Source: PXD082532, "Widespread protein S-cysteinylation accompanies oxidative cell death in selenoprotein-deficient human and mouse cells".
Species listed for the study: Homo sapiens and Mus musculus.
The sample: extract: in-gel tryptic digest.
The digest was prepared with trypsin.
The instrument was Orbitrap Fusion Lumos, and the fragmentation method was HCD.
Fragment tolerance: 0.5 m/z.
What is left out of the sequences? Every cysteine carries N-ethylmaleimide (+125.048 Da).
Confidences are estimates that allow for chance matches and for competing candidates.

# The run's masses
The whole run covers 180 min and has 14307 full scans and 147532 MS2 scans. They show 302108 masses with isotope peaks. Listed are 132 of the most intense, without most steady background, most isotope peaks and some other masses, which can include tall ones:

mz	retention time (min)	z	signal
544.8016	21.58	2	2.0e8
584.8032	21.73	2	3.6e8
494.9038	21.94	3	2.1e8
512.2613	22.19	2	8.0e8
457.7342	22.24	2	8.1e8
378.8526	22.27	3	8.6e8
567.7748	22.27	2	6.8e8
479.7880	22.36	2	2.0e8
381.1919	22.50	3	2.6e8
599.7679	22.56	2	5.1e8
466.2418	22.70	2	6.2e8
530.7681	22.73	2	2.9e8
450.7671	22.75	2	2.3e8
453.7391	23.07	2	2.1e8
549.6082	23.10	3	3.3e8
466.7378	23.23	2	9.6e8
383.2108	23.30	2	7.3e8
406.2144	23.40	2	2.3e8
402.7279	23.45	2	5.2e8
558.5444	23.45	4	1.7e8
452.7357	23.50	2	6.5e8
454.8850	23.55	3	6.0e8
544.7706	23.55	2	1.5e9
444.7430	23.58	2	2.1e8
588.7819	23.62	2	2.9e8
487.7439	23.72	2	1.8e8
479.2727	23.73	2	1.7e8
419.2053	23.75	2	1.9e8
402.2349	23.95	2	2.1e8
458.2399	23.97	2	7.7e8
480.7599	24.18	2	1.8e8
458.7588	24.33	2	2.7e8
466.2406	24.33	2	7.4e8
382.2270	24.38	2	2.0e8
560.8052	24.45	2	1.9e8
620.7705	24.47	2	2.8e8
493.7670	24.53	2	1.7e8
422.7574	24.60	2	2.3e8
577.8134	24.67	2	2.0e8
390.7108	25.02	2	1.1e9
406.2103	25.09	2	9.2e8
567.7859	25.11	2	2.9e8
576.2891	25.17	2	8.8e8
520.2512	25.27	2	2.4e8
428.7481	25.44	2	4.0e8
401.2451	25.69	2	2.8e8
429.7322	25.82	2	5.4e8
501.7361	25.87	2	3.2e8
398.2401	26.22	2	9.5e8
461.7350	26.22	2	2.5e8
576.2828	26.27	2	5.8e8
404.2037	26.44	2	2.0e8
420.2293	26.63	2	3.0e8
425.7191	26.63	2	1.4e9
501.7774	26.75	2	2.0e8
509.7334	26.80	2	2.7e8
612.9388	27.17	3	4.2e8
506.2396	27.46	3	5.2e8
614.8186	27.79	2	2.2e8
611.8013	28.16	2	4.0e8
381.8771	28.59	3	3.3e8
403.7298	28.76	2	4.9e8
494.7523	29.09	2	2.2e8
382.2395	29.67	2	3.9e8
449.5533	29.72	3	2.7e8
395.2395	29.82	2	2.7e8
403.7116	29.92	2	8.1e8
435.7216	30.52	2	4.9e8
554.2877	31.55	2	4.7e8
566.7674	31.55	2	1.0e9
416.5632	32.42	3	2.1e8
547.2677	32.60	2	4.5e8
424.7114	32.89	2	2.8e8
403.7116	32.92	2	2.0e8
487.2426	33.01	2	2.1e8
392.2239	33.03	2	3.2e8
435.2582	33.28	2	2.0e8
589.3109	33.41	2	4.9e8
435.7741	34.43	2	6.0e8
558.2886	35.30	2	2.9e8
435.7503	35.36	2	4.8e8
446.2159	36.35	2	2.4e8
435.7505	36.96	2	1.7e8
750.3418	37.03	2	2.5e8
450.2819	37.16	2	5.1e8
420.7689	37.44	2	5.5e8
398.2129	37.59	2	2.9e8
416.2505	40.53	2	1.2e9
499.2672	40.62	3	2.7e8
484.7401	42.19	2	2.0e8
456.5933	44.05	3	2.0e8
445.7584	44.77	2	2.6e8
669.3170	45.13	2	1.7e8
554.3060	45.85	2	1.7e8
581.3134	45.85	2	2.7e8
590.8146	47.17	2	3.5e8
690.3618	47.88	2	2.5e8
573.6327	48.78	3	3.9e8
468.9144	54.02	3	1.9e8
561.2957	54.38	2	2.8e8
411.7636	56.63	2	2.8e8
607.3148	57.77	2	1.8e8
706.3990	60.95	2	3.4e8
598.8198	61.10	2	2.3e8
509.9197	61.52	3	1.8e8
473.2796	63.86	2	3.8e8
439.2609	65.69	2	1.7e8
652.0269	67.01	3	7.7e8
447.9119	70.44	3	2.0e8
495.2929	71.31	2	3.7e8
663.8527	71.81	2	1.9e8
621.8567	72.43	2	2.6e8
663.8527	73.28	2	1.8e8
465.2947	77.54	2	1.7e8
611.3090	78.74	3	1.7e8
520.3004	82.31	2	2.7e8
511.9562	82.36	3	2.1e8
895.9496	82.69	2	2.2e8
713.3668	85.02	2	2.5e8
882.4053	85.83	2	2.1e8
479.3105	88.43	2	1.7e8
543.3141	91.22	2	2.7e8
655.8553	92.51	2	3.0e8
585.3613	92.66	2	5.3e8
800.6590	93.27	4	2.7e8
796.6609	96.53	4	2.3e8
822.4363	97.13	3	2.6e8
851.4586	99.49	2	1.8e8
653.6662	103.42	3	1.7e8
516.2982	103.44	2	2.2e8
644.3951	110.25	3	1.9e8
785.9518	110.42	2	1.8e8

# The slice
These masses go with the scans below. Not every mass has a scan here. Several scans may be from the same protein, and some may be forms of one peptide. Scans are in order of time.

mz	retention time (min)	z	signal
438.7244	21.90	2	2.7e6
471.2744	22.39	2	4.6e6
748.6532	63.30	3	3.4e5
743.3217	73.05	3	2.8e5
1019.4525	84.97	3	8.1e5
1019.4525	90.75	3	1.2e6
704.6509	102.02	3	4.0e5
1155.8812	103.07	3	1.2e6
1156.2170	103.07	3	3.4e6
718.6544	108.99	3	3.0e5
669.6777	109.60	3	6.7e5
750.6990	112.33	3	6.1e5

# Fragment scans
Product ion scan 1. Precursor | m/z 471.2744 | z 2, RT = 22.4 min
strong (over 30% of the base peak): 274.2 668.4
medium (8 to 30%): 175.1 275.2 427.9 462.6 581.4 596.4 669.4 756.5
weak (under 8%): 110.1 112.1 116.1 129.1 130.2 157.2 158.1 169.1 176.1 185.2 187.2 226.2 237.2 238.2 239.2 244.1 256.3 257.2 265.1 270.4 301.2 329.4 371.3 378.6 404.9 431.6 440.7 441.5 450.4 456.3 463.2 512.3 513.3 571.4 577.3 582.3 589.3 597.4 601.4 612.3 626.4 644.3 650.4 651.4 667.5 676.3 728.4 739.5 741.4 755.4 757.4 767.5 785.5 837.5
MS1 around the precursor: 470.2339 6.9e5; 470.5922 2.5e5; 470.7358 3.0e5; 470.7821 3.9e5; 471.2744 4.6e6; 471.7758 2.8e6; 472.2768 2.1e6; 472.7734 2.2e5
Possible sequences:
1. EGSPKPAKK: 98%
From: Cylicin-2 (Cylc2, A0A571BEE2, Mus musculus)
Matched peaks:
m/z 668.4: y(6)
m/z 274.2: b(3)
m/z 371.3: b(4)
m/z 596.4: b(6)
m/z 667.5: b(7)
m/z 767.5: a(8)
m/z 462.6: p-H2O++
m/z 597.4: b(6) iso1
m/z 669.4: y(6) iso1

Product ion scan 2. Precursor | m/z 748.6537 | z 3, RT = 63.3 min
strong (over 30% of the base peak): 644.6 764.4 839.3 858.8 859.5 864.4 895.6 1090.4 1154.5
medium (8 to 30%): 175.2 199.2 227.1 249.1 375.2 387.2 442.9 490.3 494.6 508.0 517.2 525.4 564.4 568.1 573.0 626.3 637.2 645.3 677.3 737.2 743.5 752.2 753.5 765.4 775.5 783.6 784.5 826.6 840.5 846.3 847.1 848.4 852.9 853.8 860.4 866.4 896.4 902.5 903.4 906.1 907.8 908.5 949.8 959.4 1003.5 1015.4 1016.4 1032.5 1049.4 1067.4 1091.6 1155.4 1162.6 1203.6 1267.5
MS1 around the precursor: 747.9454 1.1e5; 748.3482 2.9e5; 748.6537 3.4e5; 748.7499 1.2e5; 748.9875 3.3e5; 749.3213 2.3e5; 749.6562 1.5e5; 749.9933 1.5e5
Possible sequences:
1. M(+15.99)TVDESGQLISCSM(+15.99)DDTVR: 99%
From: WD repeat-containing protein 1 (WDR1, O75083, Homo sapiens)
Matched peaks:
m/z 175.2: y(1)
m/z 375.2: y(3)
m/z 490.3: y(4)
m/z 752.2: y(6)
m/z 839.3: y(7)
m/z 1067.4: y(8)
m/z 1154.5: y(9)
m/z 1267.5: y(10)
m/z 783.6: y(13)++
m/z 249.1: b(2)
m/z 864.4: b(8)
m/z 1090.4: b(10)
m/z 959.4: b(9)-H2O
m/z 1049.4: y(8)-H2O or y(18)++
m/z 1155.4: y(9) iso1

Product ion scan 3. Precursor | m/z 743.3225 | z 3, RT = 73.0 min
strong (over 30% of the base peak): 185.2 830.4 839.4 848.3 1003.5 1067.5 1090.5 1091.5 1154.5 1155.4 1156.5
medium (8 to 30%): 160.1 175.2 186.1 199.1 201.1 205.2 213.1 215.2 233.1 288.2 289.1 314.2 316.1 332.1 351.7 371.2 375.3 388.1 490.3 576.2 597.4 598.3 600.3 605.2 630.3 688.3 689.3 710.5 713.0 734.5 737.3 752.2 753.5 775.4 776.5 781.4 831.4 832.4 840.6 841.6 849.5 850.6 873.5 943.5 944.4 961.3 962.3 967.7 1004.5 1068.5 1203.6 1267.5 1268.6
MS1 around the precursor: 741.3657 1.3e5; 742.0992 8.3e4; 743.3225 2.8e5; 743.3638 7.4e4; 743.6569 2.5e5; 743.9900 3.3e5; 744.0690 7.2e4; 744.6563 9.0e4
Relative to scan 2, this peptide measures about 15.99 Da lighter. The peaks in common include that scan's y(1), y(3), y(4), y(7), y(8), y(9) and y(10). Shifted by that mass: scan 2's b(2) to 233.1, b(8) to 848.3.
Possible sequences:
1. MTVDESGQLISCSM(+15.99)DDTVR: 99%
From: WD repeat-containing protein 1 (WDR1, O75083, Homo sapiens)
Matched peaks:
m/z 175.2: y(1)
m/z 375.3: y(3)
m/z 490.3: y(4)
m/z 605.2: y(5)
m/z 839.4: y(7)
m/z 1067.5: y(8)
m/z 1154.5: y(9)
m/z 1267.5: y(10)
m/z 233.1: b(2)
m/z 332.1: b(3)
m/z 576.2: b(5)
m/z 848.3: b(8)
m/z 961.3: b(9)
m/z 314.2: b(3)-H2O
m/z 830.4: b(8)-H2O
m/z 943.5: b(9)-H2O
m/z 205.2: a(2)
m/z 737.3: p-H2O+++
m/z 840.6: y(7) iso1
m/z 849.5: b(8) iso1
m/z 944.4: b(9)-H2O iso1
m/z 962.3: b(9) iso1
m/z 1068.5: y(8) iso1
m/z 1155.4: y(9) iso1

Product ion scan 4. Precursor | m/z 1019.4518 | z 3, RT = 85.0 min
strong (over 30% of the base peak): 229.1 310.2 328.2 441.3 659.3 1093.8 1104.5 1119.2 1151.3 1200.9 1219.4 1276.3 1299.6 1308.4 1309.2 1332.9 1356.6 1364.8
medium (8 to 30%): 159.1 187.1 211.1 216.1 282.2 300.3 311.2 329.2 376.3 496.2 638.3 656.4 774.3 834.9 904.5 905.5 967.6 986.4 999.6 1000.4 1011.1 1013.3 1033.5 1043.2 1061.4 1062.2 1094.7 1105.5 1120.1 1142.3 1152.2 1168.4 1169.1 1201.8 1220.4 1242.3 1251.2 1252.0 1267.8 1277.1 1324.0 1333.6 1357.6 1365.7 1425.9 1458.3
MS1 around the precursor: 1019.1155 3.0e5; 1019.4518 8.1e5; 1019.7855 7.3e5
Possible sequences:
1. (+43.01)-VSVINTVDTSHEDM(+15.99)IHDAQMDYYGTR: 25%
From: Protein SEC13 homolog (SEC13, P55735, Homo sapiens), if the peptide is right
Matched peaks:
m/z 496.2: y(4)
m/z 659.3: y(5)
m/z 774.3: y(6)
m/z 905.5: y(7)
m/z 1033.5: y(8)
m/z 1104.5: y(9)
m/z 1219.4: y(10)
m/z 1356.6: y(11)
m/z 999.6: y(16)++
m/z 1043.2: y(17)++
m/z 1093.8: y(18)++
m/z 1151.3: y(19)++
m/z 1200.9: y(20)++
m/z 1251.2: y(21)++
m/z 1308.4: y(22)++
m/z 1364.8: y(23)++
m/z 1142.3: b(20)++ or y(19)-H2O++
m/z 1105.5: y(9) iso1
m/z 1220.4: y(10) iso1
m/z 1357.6: y(11) iso1

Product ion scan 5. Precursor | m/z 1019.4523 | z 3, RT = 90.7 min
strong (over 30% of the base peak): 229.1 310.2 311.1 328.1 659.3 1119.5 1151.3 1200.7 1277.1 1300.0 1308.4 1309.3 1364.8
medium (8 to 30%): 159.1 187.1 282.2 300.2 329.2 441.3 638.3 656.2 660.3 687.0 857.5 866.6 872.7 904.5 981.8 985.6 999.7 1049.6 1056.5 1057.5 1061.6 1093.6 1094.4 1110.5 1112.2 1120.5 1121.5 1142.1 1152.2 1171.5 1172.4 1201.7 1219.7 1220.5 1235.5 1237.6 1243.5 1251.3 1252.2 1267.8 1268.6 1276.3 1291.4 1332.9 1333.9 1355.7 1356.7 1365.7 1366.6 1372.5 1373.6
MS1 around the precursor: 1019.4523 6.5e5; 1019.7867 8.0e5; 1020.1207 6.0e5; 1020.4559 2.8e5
Possible sequences:
1. (+43.01)-VSVINTVDTSHEDMIHDAQM(+15.99)DYYGTR: 35%
From: Protein SEC13 homolog (SEC13, P55735, Homo sapiens), if the peptide is right
Matched peaks:
m/z 659.3: y(5)
m/z 1049.6: y(8)
m/z 1235.5: y(10)
m/z 1372.5: y(11)
m/z 687.0: y(11)++
m/z 999.7: y(16)++
m/z 1093.6: y(18)++
m/z 1151.3: y(19)++
m/z 1200.7: y(20)++
m/z 1251.3: y(21)++
m/z 1308.4: y(22)++
m/z 872.7: y(22)+++
m/z 1364.8: y(23)++
m/z 857.5: y(14)-H2O++
m/z 1142.1: b(20)++ or y(19)-H2O++
m/z 660.3: y(5) iso1
m/z 1373.6: y(11) iso1

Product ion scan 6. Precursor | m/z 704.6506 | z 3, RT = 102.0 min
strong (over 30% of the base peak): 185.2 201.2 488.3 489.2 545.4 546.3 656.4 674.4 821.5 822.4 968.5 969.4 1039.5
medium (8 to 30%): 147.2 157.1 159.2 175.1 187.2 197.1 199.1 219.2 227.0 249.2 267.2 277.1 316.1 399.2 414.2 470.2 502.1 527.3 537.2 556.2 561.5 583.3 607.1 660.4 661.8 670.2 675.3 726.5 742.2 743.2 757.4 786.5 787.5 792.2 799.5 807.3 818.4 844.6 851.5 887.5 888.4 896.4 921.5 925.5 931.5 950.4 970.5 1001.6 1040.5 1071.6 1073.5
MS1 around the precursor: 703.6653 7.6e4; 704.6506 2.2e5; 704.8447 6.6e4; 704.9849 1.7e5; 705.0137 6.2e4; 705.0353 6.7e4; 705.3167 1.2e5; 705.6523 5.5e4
Possible sequences:
1. LATGSDDNCAAFFEGPPFK: 99%
From: WD repeat-containing protein 1 (WDR1, O75083, Homo sapiens)
Matched peaks:
m/z 147.2: y(1)
m/z 488.3: y(4)
m/z 545.4: y(5)
m/z 674.4: y(6)
m/z 821.5: y(7)
m/z 968.5: y(8)
m/z 1039.5: y(9)
m/z 670.2: y(11)++
m/z 185.2: b(2)
m/z 660.4: b(7)
m/z 1073.5: b(10)
m/z 537.2: b(10)++
m/z 757.4: b(8)-NH3
m/z 157.1: a(2)
m/z 527.3: y(5)-H2O or b(6)-H2O
m/z 489.2: y(4) iso1
m/z 546.3: y(5) iso1
m/z 675.3: y(6) iso1
m/z 822.4: y(7) iso1
m/z 969.4: y(8) iso1
m/z 1040.5: y(9) iso1

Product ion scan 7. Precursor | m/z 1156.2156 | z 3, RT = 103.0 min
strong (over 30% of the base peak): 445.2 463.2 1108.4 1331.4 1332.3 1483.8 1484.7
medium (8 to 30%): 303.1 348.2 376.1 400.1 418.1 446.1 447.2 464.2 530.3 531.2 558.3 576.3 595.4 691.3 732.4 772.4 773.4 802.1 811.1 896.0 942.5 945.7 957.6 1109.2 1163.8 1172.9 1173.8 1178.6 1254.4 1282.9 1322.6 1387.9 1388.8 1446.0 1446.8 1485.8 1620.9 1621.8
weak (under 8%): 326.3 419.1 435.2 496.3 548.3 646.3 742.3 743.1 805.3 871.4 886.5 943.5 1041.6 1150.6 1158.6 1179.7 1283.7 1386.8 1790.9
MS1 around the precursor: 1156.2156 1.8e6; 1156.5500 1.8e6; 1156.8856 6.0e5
Possible sequences:
1. CFSIDNPGYEPEVVAVHPGGDTVAIGGVDGNVR at M+1: 90%
2. CFSIDN(+0.98)PGYEPEVVAVHPGGDTVAIGGVDGNVR: 5%
Either deamidation, or the instrument picked a heavier isotope.
From: WD repeat-containing protein 1 (WDR1, O75083, Homo sapiens)
Matched peaks for the first candidate:
m/z 445.2: y(4)
m/z 773.4: y(8)
m/z 886.5: y(9)
m/z 957.6: y(10)
m/z 1386.8: y(15)
m/z 1483.8: y(16)
m/z 742.3: y(16)++
m/z 1620.9: y(17)
m/z 811.1: y(17)++
m/z 1790.9: y(19)
m/z 896.0: y(19)++
m/z 945.7: y(20)++
m/z 1108.4: y(23)++
m/z 1172.9: y(24)++
m/z 1254.4: y(25)++
m/z 1282.9: y(26)++
m/z 1331.4: y(27)++
m/z 1446.0: y(29)++
m/z 376.1: b(2)
m/z 463.2: b(3)
m/z 576.3: b(4)
m/z 691.3: b(5)
m/z 805.3: b(6)
m/z 802.1: y(17)-H2O++
m/z 1163.8: y(24)-H2O++
m/z 558.3: b(4)-H2O
m/z 942.5: b(8)-NH3
m/z 348.2: a(2)
m/z 435.2: a(3)
m/z 548.3: a(4)
m/z 446.1: y(4) iso1
m/z 464.2: b(3) iso1
m/z 943.5: b(8)-NH3 iso1
m/z 1484.7: y(16) iso1
m/z 1621.8: y(17) iso1

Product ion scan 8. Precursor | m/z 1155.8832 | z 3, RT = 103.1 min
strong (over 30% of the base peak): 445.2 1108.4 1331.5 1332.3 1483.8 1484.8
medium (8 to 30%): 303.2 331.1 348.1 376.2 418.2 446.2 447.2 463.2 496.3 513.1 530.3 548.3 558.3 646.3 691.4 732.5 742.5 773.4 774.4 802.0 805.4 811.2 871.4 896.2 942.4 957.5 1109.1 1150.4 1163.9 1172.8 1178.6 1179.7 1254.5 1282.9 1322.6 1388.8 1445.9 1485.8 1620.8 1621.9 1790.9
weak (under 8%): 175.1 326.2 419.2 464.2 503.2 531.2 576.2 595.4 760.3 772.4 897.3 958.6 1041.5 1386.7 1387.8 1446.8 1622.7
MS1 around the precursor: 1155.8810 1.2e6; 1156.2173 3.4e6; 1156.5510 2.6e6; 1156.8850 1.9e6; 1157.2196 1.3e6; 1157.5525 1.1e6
Possible sequences:
1. CFSIDNPGYEPEVVAVHPGGDTVAIGGVDGNVR: 99%
From: WD repeat-containing protein 1 (WDR1, O75083, Homo sapiens)
Matched peaks:
m/z 175.1: y(1)
m/z 445.2: y(4)
m/z 773.4: y(8)
m/z 957.5: y(10)
m/z 1386.7: y(15)
m/z 1483.8: y(16)
m/z 742.5: y(16)++
m/z 1620.8: y(17)
m/z 811.2: y(17)++
m/z 1790.9: y(19)
m/z 896.2: y(19)++
m/z 1108.4: y(23)++
m/z 1172.8: y(24)++
m/z 1254.5: y(25)++
m/z 1282.9: y(26)++
m/z 1331.5: y(27)++
m/z 1445.9: y(29)++
m/z 376.2: b(2)
m/z 463.2: b(3)
m/z 576.2: b(4)
m/z 691.4: b(5)
m/z 805.4: b(6)
m/z 802.0: y(17)-H2O++
m/z 558.3: b(4)-H2O
m/z 942.4: b(8)-NH3
m/z 348.1: a(2)
m/z 548.3: a(4)
m/z 1322.6: y(27)-NH3++ or y(27)-H2O++
m/z 446.2: y(4) iso1
m/z 464.2: b(3) iso1
m/z 774.4: y(8) iso1
m/z 958.6: y(10) iso1
m/z 1484.8: y(16) iso1
m/z 1621.9: y(17) iso1

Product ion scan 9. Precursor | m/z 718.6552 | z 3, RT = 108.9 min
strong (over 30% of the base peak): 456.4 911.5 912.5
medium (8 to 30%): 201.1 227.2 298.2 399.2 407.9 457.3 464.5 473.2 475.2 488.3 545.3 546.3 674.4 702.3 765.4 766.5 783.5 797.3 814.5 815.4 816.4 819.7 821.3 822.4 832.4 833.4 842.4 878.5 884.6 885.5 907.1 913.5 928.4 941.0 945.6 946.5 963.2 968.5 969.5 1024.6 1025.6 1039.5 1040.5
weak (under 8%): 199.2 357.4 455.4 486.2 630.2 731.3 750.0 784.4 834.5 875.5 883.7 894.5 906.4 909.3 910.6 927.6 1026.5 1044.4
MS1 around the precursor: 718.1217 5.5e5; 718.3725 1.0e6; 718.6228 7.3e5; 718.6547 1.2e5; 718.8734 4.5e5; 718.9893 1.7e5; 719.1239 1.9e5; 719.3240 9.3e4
Compared with scan 6, the neutral mass is about 42.01 Da heavier. Shared peaks include scan 6's y(4), y(5), y(6), y(7), y(8) and y(9). Shifted by that mass: scan 6's b(2) to 227.2, b(7) to 702.3.
Possible sequences:
1. (+42.01)-LATGSDDNCAAFFEGPPFK: 75%
From: WD repeat-containing protein 1 (WDR1, O75083, Homo sapiens), if the peptide is right
Matched peaks:
m/z 488.3: y(4)
m/z 545.3: y(5)
m/z 674.4: y(6)
m/z 821.3: y(7)
m/z 968.5: y(8)
m/z 1039.5: y(9)
m/z 227.2: b(2)
m/z 702.3: b(7)
m/z 1044.4: b(9)
m/z 199.2: a(2)
m/z 546.3: y(5) iso1
m/z 822.4: y(7) iso1
m/z 969.5: y(8) iso1

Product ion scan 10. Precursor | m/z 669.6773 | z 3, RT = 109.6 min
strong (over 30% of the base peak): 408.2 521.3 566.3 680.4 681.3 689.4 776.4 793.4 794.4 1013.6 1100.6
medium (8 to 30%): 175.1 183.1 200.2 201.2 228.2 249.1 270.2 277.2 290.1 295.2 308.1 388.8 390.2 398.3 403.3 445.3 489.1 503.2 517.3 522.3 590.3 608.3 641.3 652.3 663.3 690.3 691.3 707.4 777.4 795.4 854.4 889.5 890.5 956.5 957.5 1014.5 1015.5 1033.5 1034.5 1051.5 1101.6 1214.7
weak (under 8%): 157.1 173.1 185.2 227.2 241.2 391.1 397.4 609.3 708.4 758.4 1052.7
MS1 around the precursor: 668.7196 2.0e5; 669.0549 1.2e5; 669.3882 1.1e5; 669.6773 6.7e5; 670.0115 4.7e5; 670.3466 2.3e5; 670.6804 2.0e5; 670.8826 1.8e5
Possible sequences:
1. (+42.01)-DHLLSVSLSGYINYLDR: 80%
From: WD repeat-containing protein 1 (WDR1, O75083, Homo sapiens), if the peptide is right
Matched peaks:
m/z 175.1: y(1)
m/z 290.1: y(2)
m/z 403.3: y(3)
m/z 566.3: y(4)
m/z 680.4: y(5)
m/z 793.4: y(6)
m/z 397.4: y(6)++
m/z 956.5: y(7)
m/z 1013.6: y(8)
m/z 1100.6: y(9)
m/z 295.2: b(2)
m/z 408.2: b(3)
m/z 521.3: b(4)
m/z 608.3: b(5)
m/z 707.4: b(6)
m/z 1051.5: b(10)
m/z 1214.7: b(11)
m/z 157.1: y(1)-H2O
m/z 663.3: y(5)-NH3
m/z 277.2: b(2)-H2O
m/z 390.2: b(3)-H2O
m/z 503.2: b(4)-H2O
m/z 590.3: b(5)-H2O
m/z 689.4: b(6)-H2O
m/z 445.3: b(8)-H2O++
m/z 1033.5: b(10)-H2O
m/z 517.3: b(10)-H2O++
m/z 776.4: b(7)-H2O or y(6)-NH3
m/z 522.3: b(4) iso1
m/z 609.3: b(5) iso1
m/z 681.3: y(5) iso1
m/z 690.3: b(6)-H2O iso1
m/z 957.5: y(7) iso1
m/z 1014.5: y(8) iso1
m/z 1034.5: b(10)-H2O iso1
m/z 1052.7: b(10) iso1
m/z 1101.6: y(9) iso1

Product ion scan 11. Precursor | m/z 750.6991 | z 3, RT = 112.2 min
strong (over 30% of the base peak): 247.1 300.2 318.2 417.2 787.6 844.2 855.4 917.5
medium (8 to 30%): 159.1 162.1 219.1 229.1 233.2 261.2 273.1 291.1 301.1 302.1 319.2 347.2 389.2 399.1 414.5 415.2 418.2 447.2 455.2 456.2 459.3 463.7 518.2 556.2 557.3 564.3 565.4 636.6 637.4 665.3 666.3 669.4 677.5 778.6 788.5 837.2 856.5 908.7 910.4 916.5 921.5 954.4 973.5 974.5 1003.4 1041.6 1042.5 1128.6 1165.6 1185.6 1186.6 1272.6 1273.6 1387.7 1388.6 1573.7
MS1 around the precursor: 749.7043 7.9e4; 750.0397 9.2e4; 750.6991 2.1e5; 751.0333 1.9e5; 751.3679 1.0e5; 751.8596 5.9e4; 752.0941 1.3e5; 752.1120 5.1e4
Possible sequences:
1. (+42.01)-FGAVFLWDSGSSVGEITGHNK: 75%
From: WD repeat-containing protein 1 (WDR1, O75083, Homo sapiens), if the peptide is right
Matched peaks:
m/z 261.2: y(2)
m/z 455.2: y(4)
m/z 556.2: y(5)
m/z 669.4: y(6)
m/z 855.4: y(8)
m/z 954.4: y(9)
m/z 1041.6: y(10)
m/z 1128.6: y(11)
m/z 1185.6: y(12)
m/z 1272.6: y(13)
m/z 1387.7: y(14)
m/z 1573.7: y(15)
m/z 787.6: y(15)++
m/z 844.2: y(16)++
m/z 917.5: y(17)++
m/z 247.1: b(2)
m/z 318.2: b(3)
m/z 417.2: b(4)
m/z 564.3: b(5)
m/z 677.5: b(6)
m/z 229.1: b(2)-H2O
m/z 300.2: b(3)-H2O
m/z 399.1: b(4)-H2O
m/z 162.1: a(1)
m/z 219.1: a(2)
m/z 389.2: a(4)
m/z 159.1: imm(W)
m/z 565.4: b(5) iso1
m/z 856.5: y(8) iso1
m/z 1042.5: y(10) iso1
m/z 1186.6: y(12) iso1
m/z 1273.6: y(13) iso1
m/z 1388.6: y(14) iso1

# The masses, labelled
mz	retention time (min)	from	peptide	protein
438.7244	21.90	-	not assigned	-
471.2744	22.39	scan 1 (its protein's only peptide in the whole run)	EGSPKPAKK	Cylc2 (rests on one peptide)
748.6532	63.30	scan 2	M(+15.99)TVDESGQLISCSM(+15.99)DDTVR	WDR1
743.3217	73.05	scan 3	MTVDESGQLISCSM(+15.99)DDTVR	WDR1
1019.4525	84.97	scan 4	(+43.01)-VSVINTVDTSHEDM(+15.99)IHDAQMDYYGTR (only a guess)	SEC13, if the peptide is right
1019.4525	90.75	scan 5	(+43.01)-VSVINTVDTSHEDMIHDAQM(+15.99)DYYGTR (only a guess)	SEC13, if the peptide is right
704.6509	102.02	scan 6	LATGSDDNCAAFFEGPPFK	WDR1
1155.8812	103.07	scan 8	CFSIDNPGYEPEVVAVHPGGDTVAIGGVDGNVR	WDR1
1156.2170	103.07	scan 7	CFSIDNPGYEPEVVAVHPGGDTVAIGGVDGNVR at M+1	WDR1
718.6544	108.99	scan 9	(+42.01)-LATGSDDNCAAFFEGPPFK (uncertain)	WDR1, if the peptide is right
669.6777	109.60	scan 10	(+42.01)-DHLLSVSLSGYINYLDR (uncertain)	WDR1, if the peptide is right
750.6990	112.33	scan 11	(+42.01)-FGAVFLWDSGSSVGEITGHNK (uncertain)	WDR1, if the peptide is right

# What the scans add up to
- Scans 2, 3, 6, 7 and 8: 3 peptides of WD repeat-containing protein 1 (WDR1, O75083, Homo sapiens). These scans cover residues 162-180, 371-389 and 438-470 of its 606 residues. Scans 9, 10 and 11 may belong here too.